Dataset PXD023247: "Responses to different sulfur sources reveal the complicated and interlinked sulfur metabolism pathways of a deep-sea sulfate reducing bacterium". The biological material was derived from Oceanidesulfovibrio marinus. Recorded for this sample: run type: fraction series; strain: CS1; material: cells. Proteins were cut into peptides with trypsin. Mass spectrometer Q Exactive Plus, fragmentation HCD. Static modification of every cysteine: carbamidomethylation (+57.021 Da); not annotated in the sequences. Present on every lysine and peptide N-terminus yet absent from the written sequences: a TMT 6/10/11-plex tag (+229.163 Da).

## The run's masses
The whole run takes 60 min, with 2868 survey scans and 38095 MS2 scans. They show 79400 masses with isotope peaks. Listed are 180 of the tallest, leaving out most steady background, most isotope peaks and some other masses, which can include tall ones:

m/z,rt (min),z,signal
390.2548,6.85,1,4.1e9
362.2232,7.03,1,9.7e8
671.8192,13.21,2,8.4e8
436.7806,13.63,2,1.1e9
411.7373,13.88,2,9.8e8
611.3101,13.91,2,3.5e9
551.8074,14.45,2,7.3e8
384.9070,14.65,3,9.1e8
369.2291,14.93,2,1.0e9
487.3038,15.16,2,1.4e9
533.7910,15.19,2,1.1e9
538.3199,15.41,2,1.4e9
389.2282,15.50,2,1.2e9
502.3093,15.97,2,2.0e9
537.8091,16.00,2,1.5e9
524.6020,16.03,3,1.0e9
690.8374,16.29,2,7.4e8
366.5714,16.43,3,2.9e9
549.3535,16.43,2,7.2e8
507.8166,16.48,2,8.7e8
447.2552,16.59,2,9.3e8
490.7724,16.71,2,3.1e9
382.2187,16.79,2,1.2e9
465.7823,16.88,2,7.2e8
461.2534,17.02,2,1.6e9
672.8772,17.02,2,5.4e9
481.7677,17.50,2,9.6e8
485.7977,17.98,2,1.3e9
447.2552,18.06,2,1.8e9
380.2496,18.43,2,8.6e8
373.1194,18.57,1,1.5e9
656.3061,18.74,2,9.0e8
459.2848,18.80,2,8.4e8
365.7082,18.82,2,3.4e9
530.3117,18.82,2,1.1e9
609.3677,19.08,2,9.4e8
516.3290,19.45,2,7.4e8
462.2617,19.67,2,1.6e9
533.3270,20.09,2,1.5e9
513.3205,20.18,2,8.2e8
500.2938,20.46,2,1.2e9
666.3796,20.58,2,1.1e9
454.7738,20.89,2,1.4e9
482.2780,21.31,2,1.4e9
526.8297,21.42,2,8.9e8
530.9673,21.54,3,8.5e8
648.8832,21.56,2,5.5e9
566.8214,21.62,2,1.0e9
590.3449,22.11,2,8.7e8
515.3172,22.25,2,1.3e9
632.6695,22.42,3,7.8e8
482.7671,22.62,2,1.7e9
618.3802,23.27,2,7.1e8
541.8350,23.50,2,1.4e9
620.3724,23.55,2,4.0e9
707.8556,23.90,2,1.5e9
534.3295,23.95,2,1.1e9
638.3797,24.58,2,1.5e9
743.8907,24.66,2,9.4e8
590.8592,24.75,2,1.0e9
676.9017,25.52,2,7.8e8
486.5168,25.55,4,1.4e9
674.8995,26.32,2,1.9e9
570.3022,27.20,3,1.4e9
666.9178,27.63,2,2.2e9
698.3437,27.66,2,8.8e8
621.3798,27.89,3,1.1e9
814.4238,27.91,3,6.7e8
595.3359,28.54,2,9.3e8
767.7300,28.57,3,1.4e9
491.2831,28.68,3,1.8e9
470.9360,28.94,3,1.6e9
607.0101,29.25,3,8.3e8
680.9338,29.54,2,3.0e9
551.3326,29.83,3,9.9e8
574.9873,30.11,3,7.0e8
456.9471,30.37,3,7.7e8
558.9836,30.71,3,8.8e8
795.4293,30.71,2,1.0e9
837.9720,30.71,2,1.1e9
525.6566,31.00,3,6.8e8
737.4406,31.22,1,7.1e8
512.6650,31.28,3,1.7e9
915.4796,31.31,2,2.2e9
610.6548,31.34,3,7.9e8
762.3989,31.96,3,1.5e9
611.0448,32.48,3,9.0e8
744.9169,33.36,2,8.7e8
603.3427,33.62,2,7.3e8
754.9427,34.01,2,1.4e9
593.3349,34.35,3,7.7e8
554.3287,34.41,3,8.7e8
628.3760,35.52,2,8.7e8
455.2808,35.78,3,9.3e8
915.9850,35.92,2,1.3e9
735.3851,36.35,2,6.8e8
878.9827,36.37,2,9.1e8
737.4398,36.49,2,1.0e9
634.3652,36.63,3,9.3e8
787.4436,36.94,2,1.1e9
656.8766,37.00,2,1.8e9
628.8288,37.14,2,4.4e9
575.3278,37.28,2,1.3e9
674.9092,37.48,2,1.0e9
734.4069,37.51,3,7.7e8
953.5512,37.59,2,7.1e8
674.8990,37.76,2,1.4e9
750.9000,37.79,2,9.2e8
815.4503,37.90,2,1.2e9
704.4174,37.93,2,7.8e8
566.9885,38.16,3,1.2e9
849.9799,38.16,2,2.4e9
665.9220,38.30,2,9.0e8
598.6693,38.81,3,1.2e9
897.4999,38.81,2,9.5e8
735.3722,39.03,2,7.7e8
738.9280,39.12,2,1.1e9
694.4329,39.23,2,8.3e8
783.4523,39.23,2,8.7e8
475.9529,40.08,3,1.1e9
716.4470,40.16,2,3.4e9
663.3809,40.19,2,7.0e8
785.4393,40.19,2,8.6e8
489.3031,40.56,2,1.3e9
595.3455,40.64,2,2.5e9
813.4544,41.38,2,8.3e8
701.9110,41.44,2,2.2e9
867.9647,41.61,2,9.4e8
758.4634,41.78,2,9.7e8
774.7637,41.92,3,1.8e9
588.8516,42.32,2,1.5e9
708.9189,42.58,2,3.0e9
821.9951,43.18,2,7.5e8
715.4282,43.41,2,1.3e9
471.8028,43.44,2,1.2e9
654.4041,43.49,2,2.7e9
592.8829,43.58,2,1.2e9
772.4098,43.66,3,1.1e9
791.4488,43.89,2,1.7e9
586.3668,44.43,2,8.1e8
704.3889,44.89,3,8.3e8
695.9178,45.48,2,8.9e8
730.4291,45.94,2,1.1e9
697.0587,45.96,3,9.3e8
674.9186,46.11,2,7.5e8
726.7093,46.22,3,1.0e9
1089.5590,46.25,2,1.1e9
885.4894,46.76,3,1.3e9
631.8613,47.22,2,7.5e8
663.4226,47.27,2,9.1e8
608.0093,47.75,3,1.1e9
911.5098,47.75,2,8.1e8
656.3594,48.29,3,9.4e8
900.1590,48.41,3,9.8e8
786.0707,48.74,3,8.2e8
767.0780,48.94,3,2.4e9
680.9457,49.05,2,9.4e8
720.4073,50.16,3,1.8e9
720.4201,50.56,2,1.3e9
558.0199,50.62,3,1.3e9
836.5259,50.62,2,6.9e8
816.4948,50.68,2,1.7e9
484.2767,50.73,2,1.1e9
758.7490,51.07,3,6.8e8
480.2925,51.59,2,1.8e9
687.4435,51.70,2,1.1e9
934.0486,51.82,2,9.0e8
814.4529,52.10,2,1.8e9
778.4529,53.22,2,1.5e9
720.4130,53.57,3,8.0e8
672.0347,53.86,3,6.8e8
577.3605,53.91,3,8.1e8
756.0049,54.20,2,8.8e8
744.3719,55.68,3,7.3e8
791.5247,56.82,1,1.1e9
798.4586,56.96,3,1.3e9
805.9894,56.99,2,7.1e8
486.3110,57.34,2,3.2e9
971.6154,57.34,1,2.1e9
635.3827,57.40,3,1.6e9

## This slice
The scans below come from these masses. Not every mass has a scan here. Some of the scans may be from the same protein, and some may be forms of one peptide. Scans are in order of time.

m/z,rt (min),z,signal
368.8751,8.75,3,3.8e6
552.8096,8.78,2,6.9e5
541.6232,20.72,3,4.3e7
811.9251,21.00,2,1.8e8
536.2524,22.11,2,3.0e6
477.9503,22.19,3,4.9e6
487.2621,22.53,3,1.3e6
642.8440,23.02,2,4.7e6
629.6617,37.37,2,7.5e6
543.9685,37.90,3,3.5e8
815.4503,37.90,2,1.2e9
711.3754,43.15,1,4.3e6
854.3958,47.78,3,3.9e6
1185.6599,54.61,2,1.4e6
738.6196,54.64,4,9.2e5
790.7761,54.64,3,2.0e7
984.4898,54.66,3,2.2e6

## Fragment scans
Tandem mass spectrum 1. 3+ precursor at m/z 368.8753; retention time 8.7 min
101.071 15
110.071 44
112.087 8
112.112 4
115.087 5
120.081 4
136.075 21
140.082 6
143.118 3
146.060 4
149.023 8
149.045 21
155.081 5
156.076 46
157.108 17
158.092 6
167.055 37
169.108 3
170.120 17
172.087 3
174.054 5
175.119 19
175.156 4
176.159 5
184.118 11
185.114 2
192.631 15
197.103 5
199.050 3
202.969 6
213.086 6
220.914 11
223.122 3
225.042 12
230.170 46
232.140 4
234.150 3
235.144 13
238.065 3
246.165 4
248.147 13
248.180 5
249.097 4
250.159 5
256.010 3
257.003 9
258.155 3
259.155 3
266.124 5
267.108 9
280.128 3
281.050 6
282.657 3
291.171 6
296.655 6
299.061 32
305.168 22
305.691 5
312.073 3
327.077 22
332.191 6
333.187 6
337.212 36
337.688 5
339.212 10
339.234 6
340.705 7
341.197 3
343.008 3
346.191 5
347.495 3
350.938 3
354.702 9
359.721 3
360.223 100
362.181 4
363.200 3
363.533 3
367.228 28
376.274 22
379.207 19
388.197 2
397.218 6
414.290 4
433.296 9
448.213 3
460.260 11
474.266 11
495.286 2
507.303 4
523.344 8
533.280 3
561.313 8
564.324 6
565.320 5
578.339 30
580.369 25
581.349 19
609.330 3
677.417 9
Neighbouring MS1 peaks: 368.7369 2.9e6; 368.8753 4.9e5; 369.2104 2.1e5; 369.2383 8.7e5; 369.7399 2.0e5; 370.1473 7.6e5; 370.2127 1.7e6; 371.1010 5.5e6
Rank 1: HQNVLQH (prob. 0.70) / none of these (prob. 0.30)
Peak labels:
156.076: y1 +H
397.218: y3 +LQ
367.228: b1 +H
184.118: b1++
495.286: b2 +Q
248.147: b2++
609.330: b3 +N
305.168: b3++
354.702: b4++ +V
266.124: y2-H2O
267.108: y2-NH3
379.207: y3-H2O
296.655: b3-NH3++
346.191: b4-NH3++
339.234: a1
363.200: p-NH3+++
101.071: Q immonium
110.071: H immonium
230.170: intact tag
363.533: p-NH3+++ 13C

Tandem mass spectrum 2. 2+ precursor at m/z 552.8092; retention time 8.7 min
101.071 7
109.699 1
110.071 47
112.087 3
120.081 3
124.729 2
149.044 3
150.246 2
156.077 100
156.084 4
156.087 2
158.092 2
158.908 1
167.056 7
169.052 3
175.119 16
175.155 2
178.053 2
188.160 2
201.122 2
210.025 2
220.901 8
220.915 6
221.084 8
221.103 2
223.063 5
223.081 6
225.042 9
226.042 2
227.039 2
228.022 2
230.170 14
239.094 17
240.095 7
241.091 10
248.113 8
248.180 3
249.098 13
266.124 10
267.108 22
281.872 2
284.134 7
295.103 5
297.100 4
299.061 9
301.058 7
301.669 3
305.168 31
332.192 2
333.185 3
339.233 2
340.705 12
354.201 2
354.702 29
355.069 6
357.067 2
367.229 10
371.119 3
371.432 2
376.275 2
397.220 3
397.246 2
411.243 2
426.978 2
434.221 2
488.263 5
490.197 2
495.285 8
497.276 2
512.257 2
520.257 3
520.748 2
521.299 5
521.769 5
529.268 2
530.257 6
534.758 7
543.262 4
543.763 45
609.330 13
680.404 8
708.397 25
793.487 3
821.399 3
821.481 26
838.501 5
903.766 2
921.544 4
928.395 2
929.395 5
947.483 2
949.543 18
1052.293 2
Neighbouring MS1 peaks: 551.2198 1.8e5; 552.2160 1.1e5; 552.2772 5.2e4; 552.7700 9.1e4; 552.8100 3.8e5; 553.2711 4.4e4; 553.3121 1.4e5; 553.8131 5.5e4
Rank 1: HQNVLQH (prob. 0.98)
Peak labels:
156.077: y1 +H
284.134: y2 +Q
397.220: y3 +L
367.229: b1 +H
495.285: b2 +Q
609.330: b3 +N
708.397: b4 +V
354.702: b4++
821.481: b5 +L
411.243: b5++
949.543: b6 +Q
266.124: y2-H2O
267.108: y2-NH3
339.233: a1
680.404: a4
793.487: a5
921.544: a6
101.071: Q immonium
110.071: H immonium
230.170: intact tag

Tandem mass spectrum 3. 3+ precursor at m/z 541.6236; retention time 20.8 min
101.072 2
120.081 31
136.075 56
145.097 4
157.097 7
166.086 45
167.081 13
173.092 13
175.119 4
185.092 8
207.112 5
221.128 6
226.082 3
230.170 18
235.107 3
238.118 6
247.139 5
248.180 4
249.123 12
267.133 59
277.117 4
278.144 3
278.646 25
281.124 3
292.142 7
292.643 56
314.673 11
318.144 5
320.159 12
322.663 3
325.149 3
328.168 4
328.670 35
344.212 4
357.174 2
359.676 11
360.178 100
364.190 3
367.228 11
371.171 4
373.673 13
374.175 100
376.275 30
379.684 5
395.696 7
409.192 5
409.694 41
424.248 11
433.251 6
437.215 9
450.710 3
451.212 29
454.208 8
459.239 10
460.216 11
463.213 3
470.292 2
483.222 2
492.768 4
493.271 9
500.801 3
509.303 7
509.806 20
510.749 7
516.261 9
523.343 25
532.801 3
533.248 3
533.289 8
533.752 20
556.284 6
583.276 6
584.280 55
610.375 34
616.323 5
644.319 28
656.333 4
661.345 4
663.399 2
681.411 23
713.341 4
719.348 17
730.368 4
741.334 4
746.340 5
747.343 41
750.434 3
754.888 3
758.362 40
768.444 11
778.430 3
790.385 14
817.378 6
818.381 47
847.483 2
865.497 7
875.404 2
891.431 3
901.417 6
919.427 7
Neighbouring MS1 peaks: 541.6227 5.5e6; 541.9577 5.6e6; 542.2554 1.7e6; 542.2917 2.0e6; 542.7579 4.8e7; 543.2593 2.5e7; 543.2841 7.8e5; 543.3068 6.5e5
Rank 1: NDGQNPSASFK (prob. 0.99)
Peak labels:
376.275: y1 +K
523.343: y2 +F
610.375: y3 +S
681.411: y4 +A
768.444: y5 +S
865.497: y6 +P
433.251: y6++
344.212: b1 +N
459.239: b2 +D
516.261: b3 +G
644.319: b4 +Q
758.362: b5 +N
663.399: y4-H2O
750.434: y5-H2O
847.483: y6-H2O
424.248: y6-H2O++
741.334: b5-NH3
616.323: a4
730.368: a5
101.072: Q immonium
120.081: F immonium
230.170: intact tag

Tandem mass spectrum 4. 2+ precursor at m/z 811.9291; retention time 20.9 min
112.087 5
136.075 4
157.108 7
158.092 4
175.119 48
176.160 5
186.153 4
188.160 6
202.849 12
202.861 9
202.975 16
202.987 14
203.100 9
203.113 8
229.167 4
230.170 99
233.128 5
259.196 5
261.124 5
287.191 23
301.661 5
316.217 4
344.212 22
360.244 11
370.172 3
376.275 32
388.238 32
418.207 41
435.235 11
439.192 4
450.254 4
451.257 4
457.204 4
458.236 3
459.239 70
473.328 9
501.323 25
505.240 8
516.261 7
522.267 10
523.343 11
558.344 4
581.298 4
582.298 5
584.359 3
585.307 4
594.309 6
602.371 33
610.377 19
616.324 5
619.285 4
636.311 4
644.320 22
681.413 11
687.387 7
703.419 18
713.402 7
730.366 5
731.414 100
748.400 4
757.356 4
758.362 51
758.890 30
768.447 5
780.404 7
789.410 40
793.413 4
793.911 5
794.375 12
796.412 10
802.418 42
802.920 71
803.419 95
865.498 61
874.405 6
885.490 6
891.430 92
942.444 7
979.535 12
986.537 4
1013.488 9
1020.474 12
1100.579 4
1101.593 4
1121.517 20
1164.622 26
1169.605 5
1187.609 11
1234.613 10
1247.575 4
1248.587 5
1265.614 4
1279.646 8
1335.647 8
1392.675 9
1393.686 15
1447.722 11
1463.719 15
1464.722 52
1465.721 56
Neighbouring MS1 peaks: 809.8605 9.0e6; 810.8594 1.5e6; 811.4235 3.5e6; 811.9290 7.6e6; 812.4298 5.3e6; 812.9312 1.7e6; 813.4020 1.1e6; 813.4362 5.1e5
Same neutral mass as scan 3, at another charge and at about the same time. Shared peaks include that scan's b4, b5, y1, y2, y3, y4, y5 and y6.
Rank 1: NDGQNPSASFK (prob. 0.99)
Peak labels:
376.275: y1 +K
523.343: y2 +F
610.377: y3 +S
681.413: y4 +A
768.447: y5 +S
865.498: y6 +P
979.535: y7 +N
1164.622: y9 +GQ
1279.646: y10 +D
344.212: b1 +N
459.239: b2 +D
516.261: b3 +G
644.320: b4 +Q
758.362: b5 +N
942.444: b7 +PS
1013.488: b8 +A
1247.575: b10 +SF
316.217: a1
616.324: a4
730.366: a5
802.920: p-H2O++
803.419: p-NH3++
370.172: int NPSA
230.170: intact tag
1248.587: b10 13C
Likely interfering peptide: GTLTEPGTNSPYR, charge 2, m/z 811.42; its peaks: y1 175.119, b2 388.238, y3 435.235, b3 501.323, y4 522.267, b4 602.371, y5 636.311, b5 731.414, y7 794.375, b7 885.490, y8 891.430, b8 986.537, y9 1020.474, b9 1100.579, y10 1121.517, b10 1187.609, y11 1234.613, y12 1335.647, b12 1447.722

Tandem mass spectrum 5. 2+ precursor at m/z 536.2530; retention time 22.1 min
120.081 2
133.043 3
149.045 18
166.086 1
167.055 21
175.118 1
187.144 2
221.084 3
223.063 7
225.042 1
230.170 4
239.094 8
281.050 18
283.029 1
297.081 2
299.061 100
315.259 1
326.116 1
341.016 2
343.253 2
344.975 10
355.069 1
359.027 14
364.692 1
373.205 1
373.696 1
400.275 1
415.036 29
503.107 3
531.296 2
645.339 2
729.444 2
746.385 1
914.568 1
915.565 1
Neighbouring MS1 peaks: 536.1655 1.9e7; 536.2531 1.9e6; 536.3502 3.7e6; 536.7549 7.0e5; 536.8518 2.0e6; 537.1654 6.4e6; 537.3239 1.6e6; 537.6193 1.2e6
Rank 1: ETANTCF (prob. 0.65) / none of these (prob. 0.35)
Peak labels:
166.086: y1 +F
326.116: y2 +C
531.296: b3 +ETA
645.339: b4 +N
746.385: b5 +T
120.081: F immonium
133.043: C(cam) immonium
230.170: intact tag

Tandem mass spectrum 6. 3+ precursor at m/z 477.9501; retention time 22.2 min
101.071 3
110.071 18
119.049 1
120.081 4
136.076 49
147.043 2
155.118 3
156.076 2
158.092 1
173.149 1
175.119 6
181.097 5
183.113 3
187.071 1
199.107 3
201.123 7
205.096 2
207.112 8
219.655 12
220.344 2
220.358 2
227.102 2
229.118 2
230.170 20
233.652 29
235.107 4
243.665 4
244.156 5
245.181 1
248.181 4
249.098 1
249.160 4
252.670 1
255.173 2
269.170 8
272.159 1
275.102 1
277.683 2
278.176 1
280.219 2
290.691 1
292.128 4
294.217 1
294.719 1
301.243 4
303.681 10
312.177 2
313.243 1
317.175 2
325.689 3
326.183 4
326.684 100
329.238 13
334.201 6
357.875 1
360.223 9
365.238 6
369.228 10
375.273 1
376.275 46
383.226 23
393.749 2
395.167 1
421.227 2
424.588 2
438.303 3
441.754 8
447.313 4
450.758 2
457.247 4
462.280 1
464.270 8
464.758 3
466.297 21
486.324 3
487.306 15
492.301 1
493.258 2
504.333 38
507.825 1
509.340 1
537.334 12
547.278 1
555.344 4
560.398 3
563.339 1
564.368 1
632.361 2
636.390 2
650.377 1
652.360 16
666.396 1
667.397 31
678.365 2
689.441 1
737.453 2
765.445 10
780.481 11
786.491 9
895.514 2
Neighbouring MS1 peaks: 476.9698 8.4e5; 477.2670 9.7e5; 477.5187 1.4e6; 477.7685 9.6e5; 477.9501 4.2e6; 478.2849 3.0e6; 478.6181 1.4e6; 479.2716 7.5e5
Rank 1: VHAN(deam)LYQK (prob. 0.99)
Peak labels:
376.275: y1 +K
504.333: y2 +Q
252.670: y2++
667.397: y3 +Y
334.201: y3++
780.481: y4 +L
895.514: y5 +N(deam)
329.238: b1 +V
466.297: b2 +H
233.652: b2++
537.334: b3 +A
269.170: b3++
652.360: b4 +N(deam)
326.684: b4++
765.445: b5 +L
383.226: b5++
464.758: b6++ +Y
486.324: y2-H2O
487.306: y2-NH3
244.156: y2-NH3++
325.689: y3-NH3++
301.243: a1
438.303: a2
509.340: a3
737.453: a5
187.071: int AN(deam)
201.123: int N(deam)L-CO
229.118: int N(deam)L
292.128: int YQ
101.071: Q immonium
110.071: H immonium
136.076: Y immonium
230.170: intact tag

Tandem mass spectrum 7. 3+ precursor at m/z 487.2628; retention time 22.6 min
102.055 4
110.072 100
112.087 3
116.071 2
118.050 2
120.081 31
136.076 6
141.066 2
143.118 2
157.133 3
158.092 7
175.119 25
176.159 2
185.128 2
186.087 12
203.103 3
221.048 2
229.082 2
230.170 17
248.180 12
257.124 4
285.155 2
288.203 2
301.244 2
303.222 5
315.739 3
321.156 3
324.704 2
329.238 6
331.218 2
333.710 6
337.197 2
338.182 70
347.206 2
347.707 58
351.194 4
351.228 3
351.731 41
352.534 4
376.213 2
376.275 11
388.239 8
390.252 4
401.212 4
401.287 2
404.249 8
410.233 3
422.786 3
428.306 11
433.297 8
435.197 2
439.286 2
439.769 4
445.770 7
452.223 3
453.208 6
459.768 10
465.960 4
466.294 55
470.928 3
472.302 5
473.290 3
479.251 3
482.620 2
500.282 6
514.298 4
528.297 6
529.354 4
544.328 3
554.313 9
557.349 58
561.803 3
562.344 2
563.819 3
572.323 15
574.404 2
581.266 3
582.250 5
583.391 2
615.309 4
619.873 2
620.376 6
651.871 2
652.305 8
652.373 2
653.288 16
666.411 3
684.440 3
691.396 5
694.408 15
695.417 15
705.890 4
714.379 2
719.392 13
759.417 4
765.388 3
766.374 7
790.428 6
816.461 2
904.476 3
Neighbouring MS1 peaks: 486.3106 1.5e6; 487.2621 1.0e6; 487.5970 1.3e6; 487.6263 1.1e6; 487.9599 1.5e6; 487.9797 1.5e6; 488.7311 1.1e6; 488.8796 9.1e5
Rank 1: VVEHLAEN(deam)YR (prob. 0.99)
Peak labels:
175.119: y1 +R
338.182: y2 +Y
453.208: y3 +N(deam)
582.250: y4 +E
653.288: y5 +A
766.374: y6 +L
452.223: y7++ +H
329.238: b1 +V
428.306: b2 +V
557.349: b3 +E
694.408: b4 +H
347.707: b4++
404.249: b5++ +L
439.769: b6++ +A
561.803: b8++ +EN(deam)
158.092: y1-NH3
321.156: y2-NH3
435.197: y3-H2O
301.244: a1
529.354: a3
666.411: a4
157.133: int LA-CO
185.128: int LA
102.055: E immonium
110.072: H immonium
112.087: R-NH3 immonium
136.076: Y immonium
230.170: intact tag

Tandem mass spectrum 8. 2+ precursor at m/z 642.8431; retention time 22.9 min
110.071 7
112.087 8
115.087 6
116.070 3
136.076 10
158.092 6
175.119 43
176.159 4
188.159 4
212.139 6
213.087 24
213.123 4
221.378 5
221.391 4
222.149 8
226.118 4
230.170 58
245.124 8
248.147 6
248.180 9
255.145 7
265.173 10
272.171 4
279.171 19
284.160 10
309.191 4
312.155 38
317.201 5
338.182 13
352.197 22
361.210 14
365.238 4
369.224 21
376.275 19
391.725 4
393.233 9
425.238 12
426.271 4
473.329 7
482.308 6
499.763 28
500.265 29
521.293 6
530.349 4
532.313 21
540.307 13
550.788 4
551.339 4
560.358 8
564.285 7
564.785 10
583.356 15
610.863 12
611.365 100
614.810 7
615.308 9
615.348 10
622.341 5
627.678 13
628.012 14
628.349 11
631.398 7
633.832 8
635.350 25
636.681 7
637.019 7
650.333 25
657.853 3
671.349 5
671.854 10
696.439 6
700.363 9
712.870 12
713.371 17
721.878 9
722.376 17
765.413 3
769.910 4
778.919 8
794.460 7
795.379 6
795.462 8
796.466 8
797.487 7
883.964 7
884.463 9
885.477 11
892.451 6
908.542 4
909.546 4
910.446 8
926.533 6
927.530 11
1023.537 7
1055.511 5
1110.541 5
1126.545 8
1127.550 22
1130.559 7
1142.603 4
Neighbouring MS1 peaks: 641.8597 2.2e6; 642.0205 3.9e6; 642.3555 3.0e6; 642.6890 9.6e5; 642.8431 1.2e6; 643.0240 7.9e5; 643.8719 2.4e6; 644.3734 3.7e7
Rank 1: YQEPYLSR (prob. 0.70) / none of these (prob. 0.30)
Peak labels:
175.119: y1 +R
635.350: y5
892.451: y7 +QE
393.233: b1 +Y
521.293: b2 +Q
650.333: b3 +E
910.446: b5 +PY
1023.537: b6 +L
158.092: y1-NH3
245.124: y2-NH3
365.238: a1
622.341: a3
633.832: p-H2O++
112.087: R-NH3 immonium
136.076: Y immonium
230.170: intact tag
Likely interfering peptide: GRNPQTDETITLPPR, charge 3, m/z 642.02; its peaks: y2 272.171, y3 369.224, y4 482.308, y5 583.356, y6 696.439, y7 797.487, y8 926.533, y10 1142.603

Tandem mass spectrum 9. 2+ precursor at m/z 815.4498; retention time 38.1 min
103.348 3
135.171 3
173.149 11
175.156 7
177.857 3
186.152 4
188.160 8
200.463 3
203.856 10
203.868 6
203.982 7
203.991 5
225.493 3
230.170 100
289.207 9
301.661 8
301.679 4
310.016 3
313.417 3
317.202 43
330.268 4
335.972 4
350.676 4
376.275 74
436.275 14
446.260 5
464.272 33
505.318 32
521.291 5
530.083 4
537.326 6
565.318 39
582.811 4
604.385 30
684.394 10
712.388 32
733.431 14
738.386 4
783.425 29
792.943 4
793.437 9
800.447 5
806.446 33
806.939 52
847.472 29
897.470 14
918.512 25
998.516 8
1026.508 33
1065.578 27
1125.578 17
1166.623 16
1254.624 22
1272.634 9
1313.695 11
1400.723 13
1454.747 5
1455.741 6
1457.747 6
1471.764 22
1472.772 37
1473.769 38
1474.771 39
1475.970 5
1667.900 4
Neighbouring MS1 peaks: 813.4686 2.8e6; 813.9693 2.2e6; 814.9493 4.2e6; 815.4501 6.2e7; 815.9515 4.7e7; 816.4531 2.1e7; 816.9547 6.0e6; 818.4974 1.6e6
Rank 1: SFTFANEVEK (prob. 0.99)
Peak labels:
376.275: y1 +K
505.318: y2 +E
604.385: y3 +V
733.431: y4 +E
847.472: y5 +N
918.512: y6 +A
1065.578: y7 +F
1166.623: y8 +T
1313.695: y9 +F
317.202: b1 +S
464.272: b2 +F
565.318: b3 +T
712.388: b4 +F
783.425: b5 +A
897.470: b6 +N
1026.508: b7 +E
1125.578: b8 +V
1254.624: b9 +E
446.260: b2-H2O
289.207: a1
436.275: a2
537.326: a3
684.394: a4
998.516: a7
806.446: p-H2O++
806.939: p-NH3++
230.170: intact tag

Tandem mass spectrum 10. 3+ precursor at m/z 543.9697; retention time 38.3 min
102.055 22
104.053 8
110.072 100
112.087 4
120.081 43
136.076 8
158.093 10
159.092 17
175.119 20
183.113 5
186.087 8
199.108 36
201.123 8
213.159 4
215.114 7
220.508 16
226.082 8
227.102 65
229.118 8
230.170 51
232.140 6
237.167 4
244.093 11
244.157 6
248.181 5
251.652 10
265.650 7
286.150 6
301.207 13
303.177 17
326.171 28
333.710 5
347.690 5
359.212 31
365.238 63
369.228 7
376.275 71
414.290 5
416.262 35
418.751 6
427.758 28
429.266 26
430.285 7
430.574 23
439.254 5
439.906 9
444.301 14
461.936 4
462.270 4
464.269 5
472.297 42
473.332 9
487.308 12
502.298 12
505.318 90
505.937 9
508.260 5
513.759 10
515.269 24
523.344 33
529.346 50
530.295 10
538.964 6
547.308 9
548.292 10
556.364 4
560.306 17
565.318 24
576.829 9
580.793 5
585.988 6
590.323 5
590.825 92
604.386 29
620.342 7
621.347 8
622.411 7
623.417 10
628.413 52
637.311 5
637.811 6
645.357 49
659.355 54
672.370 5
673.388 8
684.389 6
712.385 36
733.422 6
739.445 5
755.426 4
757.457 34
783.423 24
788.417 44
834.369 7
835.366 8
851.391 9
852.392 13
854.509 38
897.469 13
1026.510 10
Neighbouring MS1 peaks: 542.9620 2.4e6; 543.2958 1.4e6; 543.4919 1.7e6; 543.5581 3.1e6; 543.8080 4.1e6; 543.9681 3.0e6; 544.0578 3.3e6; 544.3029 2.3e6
Same neutral mass as scan 9, at another charge and at about the same time. Recurring here: scan 9's b4, b5, b6, b7, y1, y2, y3 and y4.
Rank 1: SFTFANEVEK (prob. 0.99)
Peak labels:
376.275: y1 +K
505.318: y2 +E
604.386: y3 +V
733.422: y4 +E
464.269: b2 +SF
565.318: b3 +T
712.385: b4 +F
783.423: b5 +A
897.469: b6 +N
1026.510: b7 +E
487.308: y2-H2O
244.157: y2-H2O++
547.308: b3-H2O
684.389: a4
755.426: a5
102.055: E immonium
120.081: F immonium
230.170: intact tag

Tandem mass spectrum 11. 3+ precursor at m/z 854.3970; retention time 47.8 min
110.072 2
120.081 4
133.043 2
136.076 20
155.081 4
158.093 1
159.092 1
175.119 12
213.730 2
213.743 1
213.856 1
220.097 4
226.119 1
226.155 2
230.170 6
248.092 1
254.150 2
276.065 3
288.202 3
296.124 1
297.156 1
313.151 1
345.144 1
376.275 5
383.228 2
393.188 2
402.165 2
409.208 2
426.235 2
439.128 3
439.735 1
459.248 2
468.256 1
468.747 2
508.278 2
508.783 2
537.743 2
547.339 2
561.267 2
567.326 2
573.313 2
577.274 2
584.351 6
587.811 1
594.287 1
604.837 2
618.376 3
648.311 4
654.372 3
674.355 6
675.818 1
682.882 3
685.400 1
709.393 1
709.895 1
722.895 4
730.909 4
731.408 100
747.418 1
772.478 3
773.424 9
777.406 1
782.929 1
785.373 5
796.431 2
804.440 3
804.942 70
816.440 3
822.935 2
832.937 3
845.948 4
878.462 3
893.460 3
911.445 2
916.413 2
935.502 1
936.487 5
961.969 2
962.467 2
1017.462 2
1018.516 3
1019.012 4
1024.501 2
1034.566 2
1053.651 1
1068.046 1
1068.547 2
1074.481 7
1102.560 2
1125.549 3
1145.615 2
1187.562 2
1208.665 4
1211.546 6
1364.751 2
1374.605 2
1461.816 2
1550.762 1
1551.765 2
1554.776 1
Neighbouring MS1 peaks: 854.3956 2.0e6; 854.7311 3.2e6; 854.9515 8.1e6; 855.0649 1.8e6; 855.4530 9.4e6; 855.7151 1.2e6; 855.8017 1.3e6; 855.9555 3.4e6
Rank 1: SIEDVYCDYLGTMHACLER (prob. 0.99)
Peak labels:
175.119: y1 +R
577.274: y4 +CLE
648.311: y5 +A
785.373: y6 +H
393.188: y6++
916.413: y7 +M
1017.462: y8 +T
1074.481: y9 +G
537.743: y9++
1187.562: y10 +L
594.287: y10++
675.818: y11++ +Y
674.355: b4
773.424: b5 +V
936.487: b6 +Y
1211.546: b8 +CD
1374.605: b9 +Y
158.093: y1-NH3
439.128: int YCD
110.072: H immonium
133.043: C(cam) immonium
136.076: Y immonium
230.170: intact tag

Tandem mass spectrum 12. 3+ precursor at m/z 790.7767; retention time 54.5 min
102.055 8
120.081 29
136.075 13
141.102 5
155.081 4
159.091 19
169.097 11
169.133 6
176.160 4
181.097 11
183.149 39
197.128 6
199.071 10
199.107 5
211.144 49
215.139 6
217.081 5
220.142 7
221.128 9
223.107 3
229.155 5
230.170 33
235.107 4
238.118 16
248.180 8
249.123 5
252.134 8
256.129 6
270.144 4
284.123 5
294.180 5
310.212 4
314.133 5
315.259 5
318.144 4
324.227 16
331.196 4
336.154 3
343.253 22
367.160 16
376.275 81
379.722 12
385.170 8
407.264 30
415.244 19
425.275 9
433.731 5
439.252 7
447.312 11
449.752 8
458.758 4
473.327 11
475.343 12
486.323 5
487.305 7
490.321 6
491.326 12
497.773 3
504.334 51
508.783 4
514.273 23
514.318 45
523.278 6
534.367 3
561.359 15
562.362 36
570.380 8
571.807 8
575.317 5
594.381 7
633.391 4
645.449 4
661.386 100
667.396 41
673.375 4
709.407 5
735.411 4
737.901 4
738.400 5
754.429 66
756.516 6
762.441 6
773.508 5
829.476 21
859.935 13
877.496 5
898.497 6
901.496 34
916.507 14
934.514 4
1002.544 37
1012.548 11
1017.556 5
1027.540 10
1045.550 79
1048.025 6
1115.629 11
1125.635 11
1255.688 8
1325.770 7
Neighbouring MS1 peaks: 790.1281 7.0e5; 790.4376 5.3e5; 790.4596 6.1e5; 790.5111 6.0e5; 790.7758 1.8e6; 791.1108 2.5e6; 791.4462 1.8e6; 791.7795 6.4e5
Rank 1: NAVFPASEPLLTFSYQK (prob. 0.99)
Peak labels:
376.275: y1 +K
504.334: y2 +Q
667.396: y3 +Y
754.429: y4 +S
901.496: y5 +F
1002.544: y6 +T
1115.629: y7 +L
1325.770: y9 +PL
514.318: b3 +NAV
661.386: b4 +F
829.476: b6 +PA
916.507: b7 +S
1045.550: b8 +E
1255.688: b10 +PL
487.305: y2-NH3
898.497: b7-H2O
1027.540: b8-H2O
486.323: a3
633.391: a4
1017.556: a8
141.102: int PA-CO
169.097: int PA
183.149: int PL-CO
197.128: int LT-H2O
199.071: int SE-H2O
211.144: int PL
215.139: int LT
217.081: int SE
221.128: int TF-CO
235.107: int FS
238.118: int PAS-H2O
249.123: int TF
256.129: int PAS
314.133: int SEP
318.144: int TFS-H2O
324.227: int PLL
336.154: int TFS
385.170: int PASE
425.275: int PLLT
102.055: E immonium
120.081: F immonium
136.075: Y immonium
230.170: intact tag

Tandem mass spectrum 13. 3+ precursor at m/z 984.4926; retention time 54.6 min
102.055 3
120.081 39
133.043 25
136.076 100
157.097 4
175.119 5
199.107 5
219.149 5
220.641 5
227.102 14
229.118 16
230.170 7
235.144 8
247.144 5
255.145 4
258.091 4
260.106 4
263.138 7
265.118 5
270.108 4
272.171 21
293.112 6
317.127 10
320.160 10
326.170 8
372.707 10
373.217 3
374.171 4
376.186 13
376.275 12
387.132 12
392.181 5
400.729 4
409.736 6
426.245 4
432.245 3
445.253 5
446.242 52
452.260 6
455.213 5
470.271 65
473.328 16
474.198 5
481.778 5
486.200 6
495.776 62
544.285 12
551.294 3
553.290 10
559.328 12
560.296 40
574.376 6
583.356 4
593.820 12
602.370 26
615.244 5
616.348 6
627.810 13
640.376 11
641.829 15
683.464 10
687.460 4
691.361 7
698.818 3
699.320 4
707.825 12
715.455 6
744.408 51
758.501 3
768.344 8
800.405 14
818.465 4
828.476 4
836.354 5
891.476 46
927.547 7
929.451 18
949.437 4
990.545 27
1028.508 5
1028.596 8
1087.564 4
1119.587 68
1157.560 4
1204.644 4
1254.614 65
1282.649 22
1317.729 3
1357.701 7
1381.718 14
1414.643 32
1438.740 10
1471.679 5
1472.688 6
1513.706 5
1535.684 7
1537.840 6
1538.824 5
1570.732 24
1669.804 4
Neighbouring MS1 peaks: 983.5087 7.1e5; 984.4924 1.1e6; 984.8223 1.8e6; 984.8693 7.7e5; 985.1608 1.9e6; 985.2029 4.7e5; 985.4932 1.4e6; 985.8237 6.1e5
Rank 1: DTLGQFVEYVGVCPEVECGLPTPR (prob. 0.99)
Peak labels:
175.119: y1 +R
272.171: y2 +P
373.217: y3 +T
470.271: y4 +P
583.356: y5 +L
640.376: y6 +G
800.405: y7 +C
929.451: y8 +E
1028.508: y9 +V
1157.560: y10 +E
1254.614: y11 +P
627.810: y11++
1414.643: y12 +C
707.825: y12++
1513.706: y13 +V
1570.732: y14 +G
1669.804: y15 +V
446.242: b2 +DT
559.328: b3 +L
616.348: b4 +G
744.408: b5 +Q
891.476: b6 +F
990.545: b7 +V
1119.587: b8 +E
1282.649: b9 +Y
1381.718: b10 +V
1438.740: b11 +G
255.145: y2-NH3
452.260: y4-H2O
698.818: y12-H2O++
157.097: int VG
199.107: int PT
219.149: int FV-CO
227.102: int PE
229.118: int VE
235.144: int YV-CO
247.144: int FV
258.091: int CP
260.106: int VC
263.138: int YV
265.118: int EY-CO
293.112: int EY
317.127: int GVC
320.160: int YVG
326.170: int PEV
374.171: int VEY-H2O
376.186: int FVE
387.132: int CPE
392.181: int VEY
455.213: int PEVE
486.200: int VCPE
615.244: int PEVEC
102.055: E immonium
120.081: F immonium
133.043: C(cam) immonium
136.076: Y immonium
230.170: intact tag
699.320: y12-H2O++ 13C

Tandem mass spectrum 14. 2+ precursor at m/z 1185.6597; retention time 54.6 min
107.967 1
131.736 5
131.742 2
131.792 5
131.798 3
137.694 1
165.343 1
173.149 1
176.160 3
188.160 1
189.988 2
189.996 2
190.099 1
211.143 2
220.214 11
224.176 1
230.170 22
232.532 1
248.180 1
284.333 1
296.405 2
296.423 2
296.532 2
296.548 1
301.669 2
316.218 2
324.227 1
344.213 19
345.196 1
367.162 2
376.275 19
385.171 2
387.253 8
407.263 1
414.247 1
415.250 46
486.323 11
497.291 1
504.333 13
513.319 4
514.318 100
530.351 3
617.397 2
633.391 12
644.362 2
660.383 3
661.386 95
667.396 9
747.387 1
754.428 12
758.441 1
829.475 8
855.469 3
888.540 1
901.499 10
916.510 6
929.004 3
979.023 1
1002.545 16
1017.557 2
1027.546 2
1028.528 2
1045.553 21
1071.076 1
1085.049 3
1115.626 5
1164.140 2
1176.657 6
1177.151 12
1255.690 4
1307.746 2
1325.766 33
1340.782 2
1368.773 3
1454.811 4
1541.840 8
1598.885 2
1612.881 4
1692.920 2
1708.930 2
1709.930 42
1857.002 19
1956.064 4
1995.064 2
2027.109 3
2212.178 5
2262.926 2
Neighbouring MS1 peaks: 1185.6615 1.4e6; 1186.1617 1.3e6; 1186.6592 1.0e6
Same neutral mass as scan 12, in a different charge state and at about the same time. The peaks in common include that scan's y1, y2, y3, y4, y5, y6, y7 and y9.
Rank 1: NAVFPASEPLLTFSYQK (prob. 0.99)
Peak labels:
376.275: y1 +K
504.333: y2 +Q
667.396: y3 +Y
754.428: y4 +S
901.499: y5 +F
1002.545: y6 +T
1115.626: y7 +L
1325.766: y9 +PL
1454.811: y10 +E
1541.840: y11 +S
1612.881: y12 +A
1709.930: y13 +P
855.469: y13++
1857.002: y14 +F
929.004: y14++
1956.064: y15 +V
2027.109: y16 +A
344.213: b1 +N
415.250: b2 +A
514.318: b3 +V
661.386: b4 +F
758.441: b5 +P
829.475: b6 +A
916.510: b7 +S
1045.553: b8 +E
1255.690: b10 +PL
1368.773: b11 +L
1307.746: y9-H2O
1692.920: y13-NH3
497.291: b3-NH3
644.362: b4-NH3
1027.546: b8-H2O
1028.528: b8-NH3
1598.885: b13-H2O
316.218: a1
387.253: a2
486.323: a3
633.391: a4
1017.557: a8
1340.782: a11
1176.657: p-H2O++
1177.151: p-NH3++
211.143: int PL
324.227: int PLL
385.171: int PASE
230.170: intact tag

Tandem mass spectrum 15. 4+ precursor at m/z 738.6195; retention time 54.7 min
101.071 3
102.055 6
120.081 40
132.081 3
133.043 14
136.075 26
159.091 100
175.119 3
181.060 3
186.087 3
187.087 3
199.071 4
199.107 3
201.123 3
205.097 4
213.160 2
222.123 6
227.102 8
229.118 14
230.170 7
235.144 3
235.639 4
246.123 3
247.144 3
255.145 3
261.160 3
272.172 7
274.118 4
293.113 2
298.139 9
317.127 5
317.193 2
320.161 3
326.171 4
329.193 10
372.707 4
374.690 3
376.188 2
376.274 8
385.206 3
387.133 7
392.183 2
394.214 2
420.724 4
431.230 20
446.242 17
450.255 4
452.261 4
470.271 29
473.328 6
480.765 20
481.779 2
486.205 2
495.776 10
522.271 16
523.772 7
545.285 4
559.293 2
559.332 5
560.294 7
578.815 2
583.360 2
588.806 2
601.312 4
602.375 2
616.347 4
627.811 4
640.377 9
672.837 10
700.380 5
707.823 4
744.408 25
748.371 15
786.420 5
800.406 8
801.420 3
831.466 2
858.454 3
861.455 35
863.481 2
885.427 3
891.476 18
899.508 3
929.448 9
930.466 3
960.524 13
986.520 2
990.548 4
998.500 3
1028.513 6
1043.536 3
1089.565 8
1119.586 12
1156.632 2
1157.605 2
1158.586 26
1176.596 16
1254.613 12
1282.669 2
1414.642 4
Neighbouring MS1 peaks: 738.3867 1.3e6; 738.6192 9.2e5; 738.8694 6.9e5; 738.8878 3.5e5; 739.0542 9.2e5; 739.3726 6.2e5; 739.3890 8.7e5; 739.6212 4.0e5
Same neutral mass as scan 13, in a different charge state and at about the same time. Shared peaks include scan 13's y6, y7, y8, y9, y11, y11++, y12 and y12++.
Rank 1: DTLGQFVEYVGVCPEVECGLPTPR (prob. 0.99)
Peak labels:
175.119: y1 +R
272.172: y2 +P
470.271: y4 +PT
235.639: y4++
583.360: y5 +L
640.377: y6 +G
800.406: y7 +C
929.448: y8 +E
1028.513: y9 +V
1254.613: y11 +PE
627.811: y11++
1414.642: y12 +C
707.823: y12++
446.242: b2 +DT
559.332: b3 +L
616.347: b4 +G
744.408: b5 +Q
891.476: b6 +F
990.548: b7 +V
1119.586: b8 +E
255.145: y2-NH3
452.261: y4-H2O
863.481: a6
317.127: int GVC
320.161: int YVG
326.171: int PEV
376.188: int FVE
387.133: int CPE
392.183: int VEY
101.071: Q immonium
102.055: E immonium
120.081: F immonium
133.043: C(cam) immonium
136.075: Y immonium
230.170: intact tag

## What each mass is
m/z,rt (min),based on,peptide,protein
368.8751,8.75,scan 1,HQNVLQH (uncertain),"DUF1722 domain-containing protein (A0A6P1ZGQ4), if the peptide is right"
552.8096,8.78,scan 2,HQNVLQH,DUF1722 domain-containing protein (A0A6P1ZGQ4)
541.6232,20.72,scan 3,NDGQNPSASFK,thrC
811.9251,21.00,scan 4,NDGQNPSASFK,thrC
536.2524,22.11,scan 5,ETANTCF (uncertain),"Hydrogenase (A0A6P1ZDL0), if the peptide is right"
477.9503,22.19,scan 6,VHAN(deam)LYQK,Rubrerythrin family protein (A0A6P1ZDZ5)
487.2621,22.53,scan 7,VVEHLAEN(deam)YR,thrC
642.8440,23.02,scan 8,YQEPYLSR (uncertain),"DUF1722 domain-containing protein (A0A6P1ZGQ4), if the peptide is right"
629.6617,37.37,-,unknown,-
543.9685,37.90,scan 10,SFTFANEVEK,Rubrerythrin family protein (A0A6P1ZDZ5)
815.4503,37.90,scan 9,SFTFANEVEK,Rubrerythrin family protein (A0A6P1ZDZ5)
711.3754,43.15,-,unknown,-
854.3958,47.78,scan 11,SIEDVYCDYLGTMHACLER,DUF1722 domain-containing protein (A0A6P1ZGQ4)
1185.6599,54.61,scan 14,NAVFPASEPLLTFSYQK,Hydrogenase (A0A6P1ZDL0)
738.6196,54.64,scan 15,DTLGQFVEYVGVCPEVECGLPTPR,DUF1722 domain-containing protein (A0A6P1ZGQ4)
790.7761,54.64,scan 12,NAVFPASEPLLTFSYQK,Hydrogenase (A0A6P1ZDL0)
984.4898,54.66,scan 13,DTLGQFVEYVGVCPEVECGLPTPR,DUF1722 domain-containing protein (A0A6P1ZGQ4)

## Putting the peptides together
- Scans 2, 11, 13 and 15: 3 peptides of DUF1722 domain-containing protein (DQK91_11510, A0A6P1ZGQ4). These scans cover residues 41-64, 227-245 and 252-258 of its 327 residues. Scans 1 and 8 may belong here too.
- Scans 3, 4 and 7: 2 peptides of Threonine synthase (thrC, A0A6P1ZHD2). These scans cover residues 109-119 and 206-215 of its 471 residues.
- Scans 6, 9 and 10: 2 peptides of Rubrerythrin family protein (DQK91_17010, A0A6P1ZDZ5). These scans cover residues 102-119 of its 164 residues.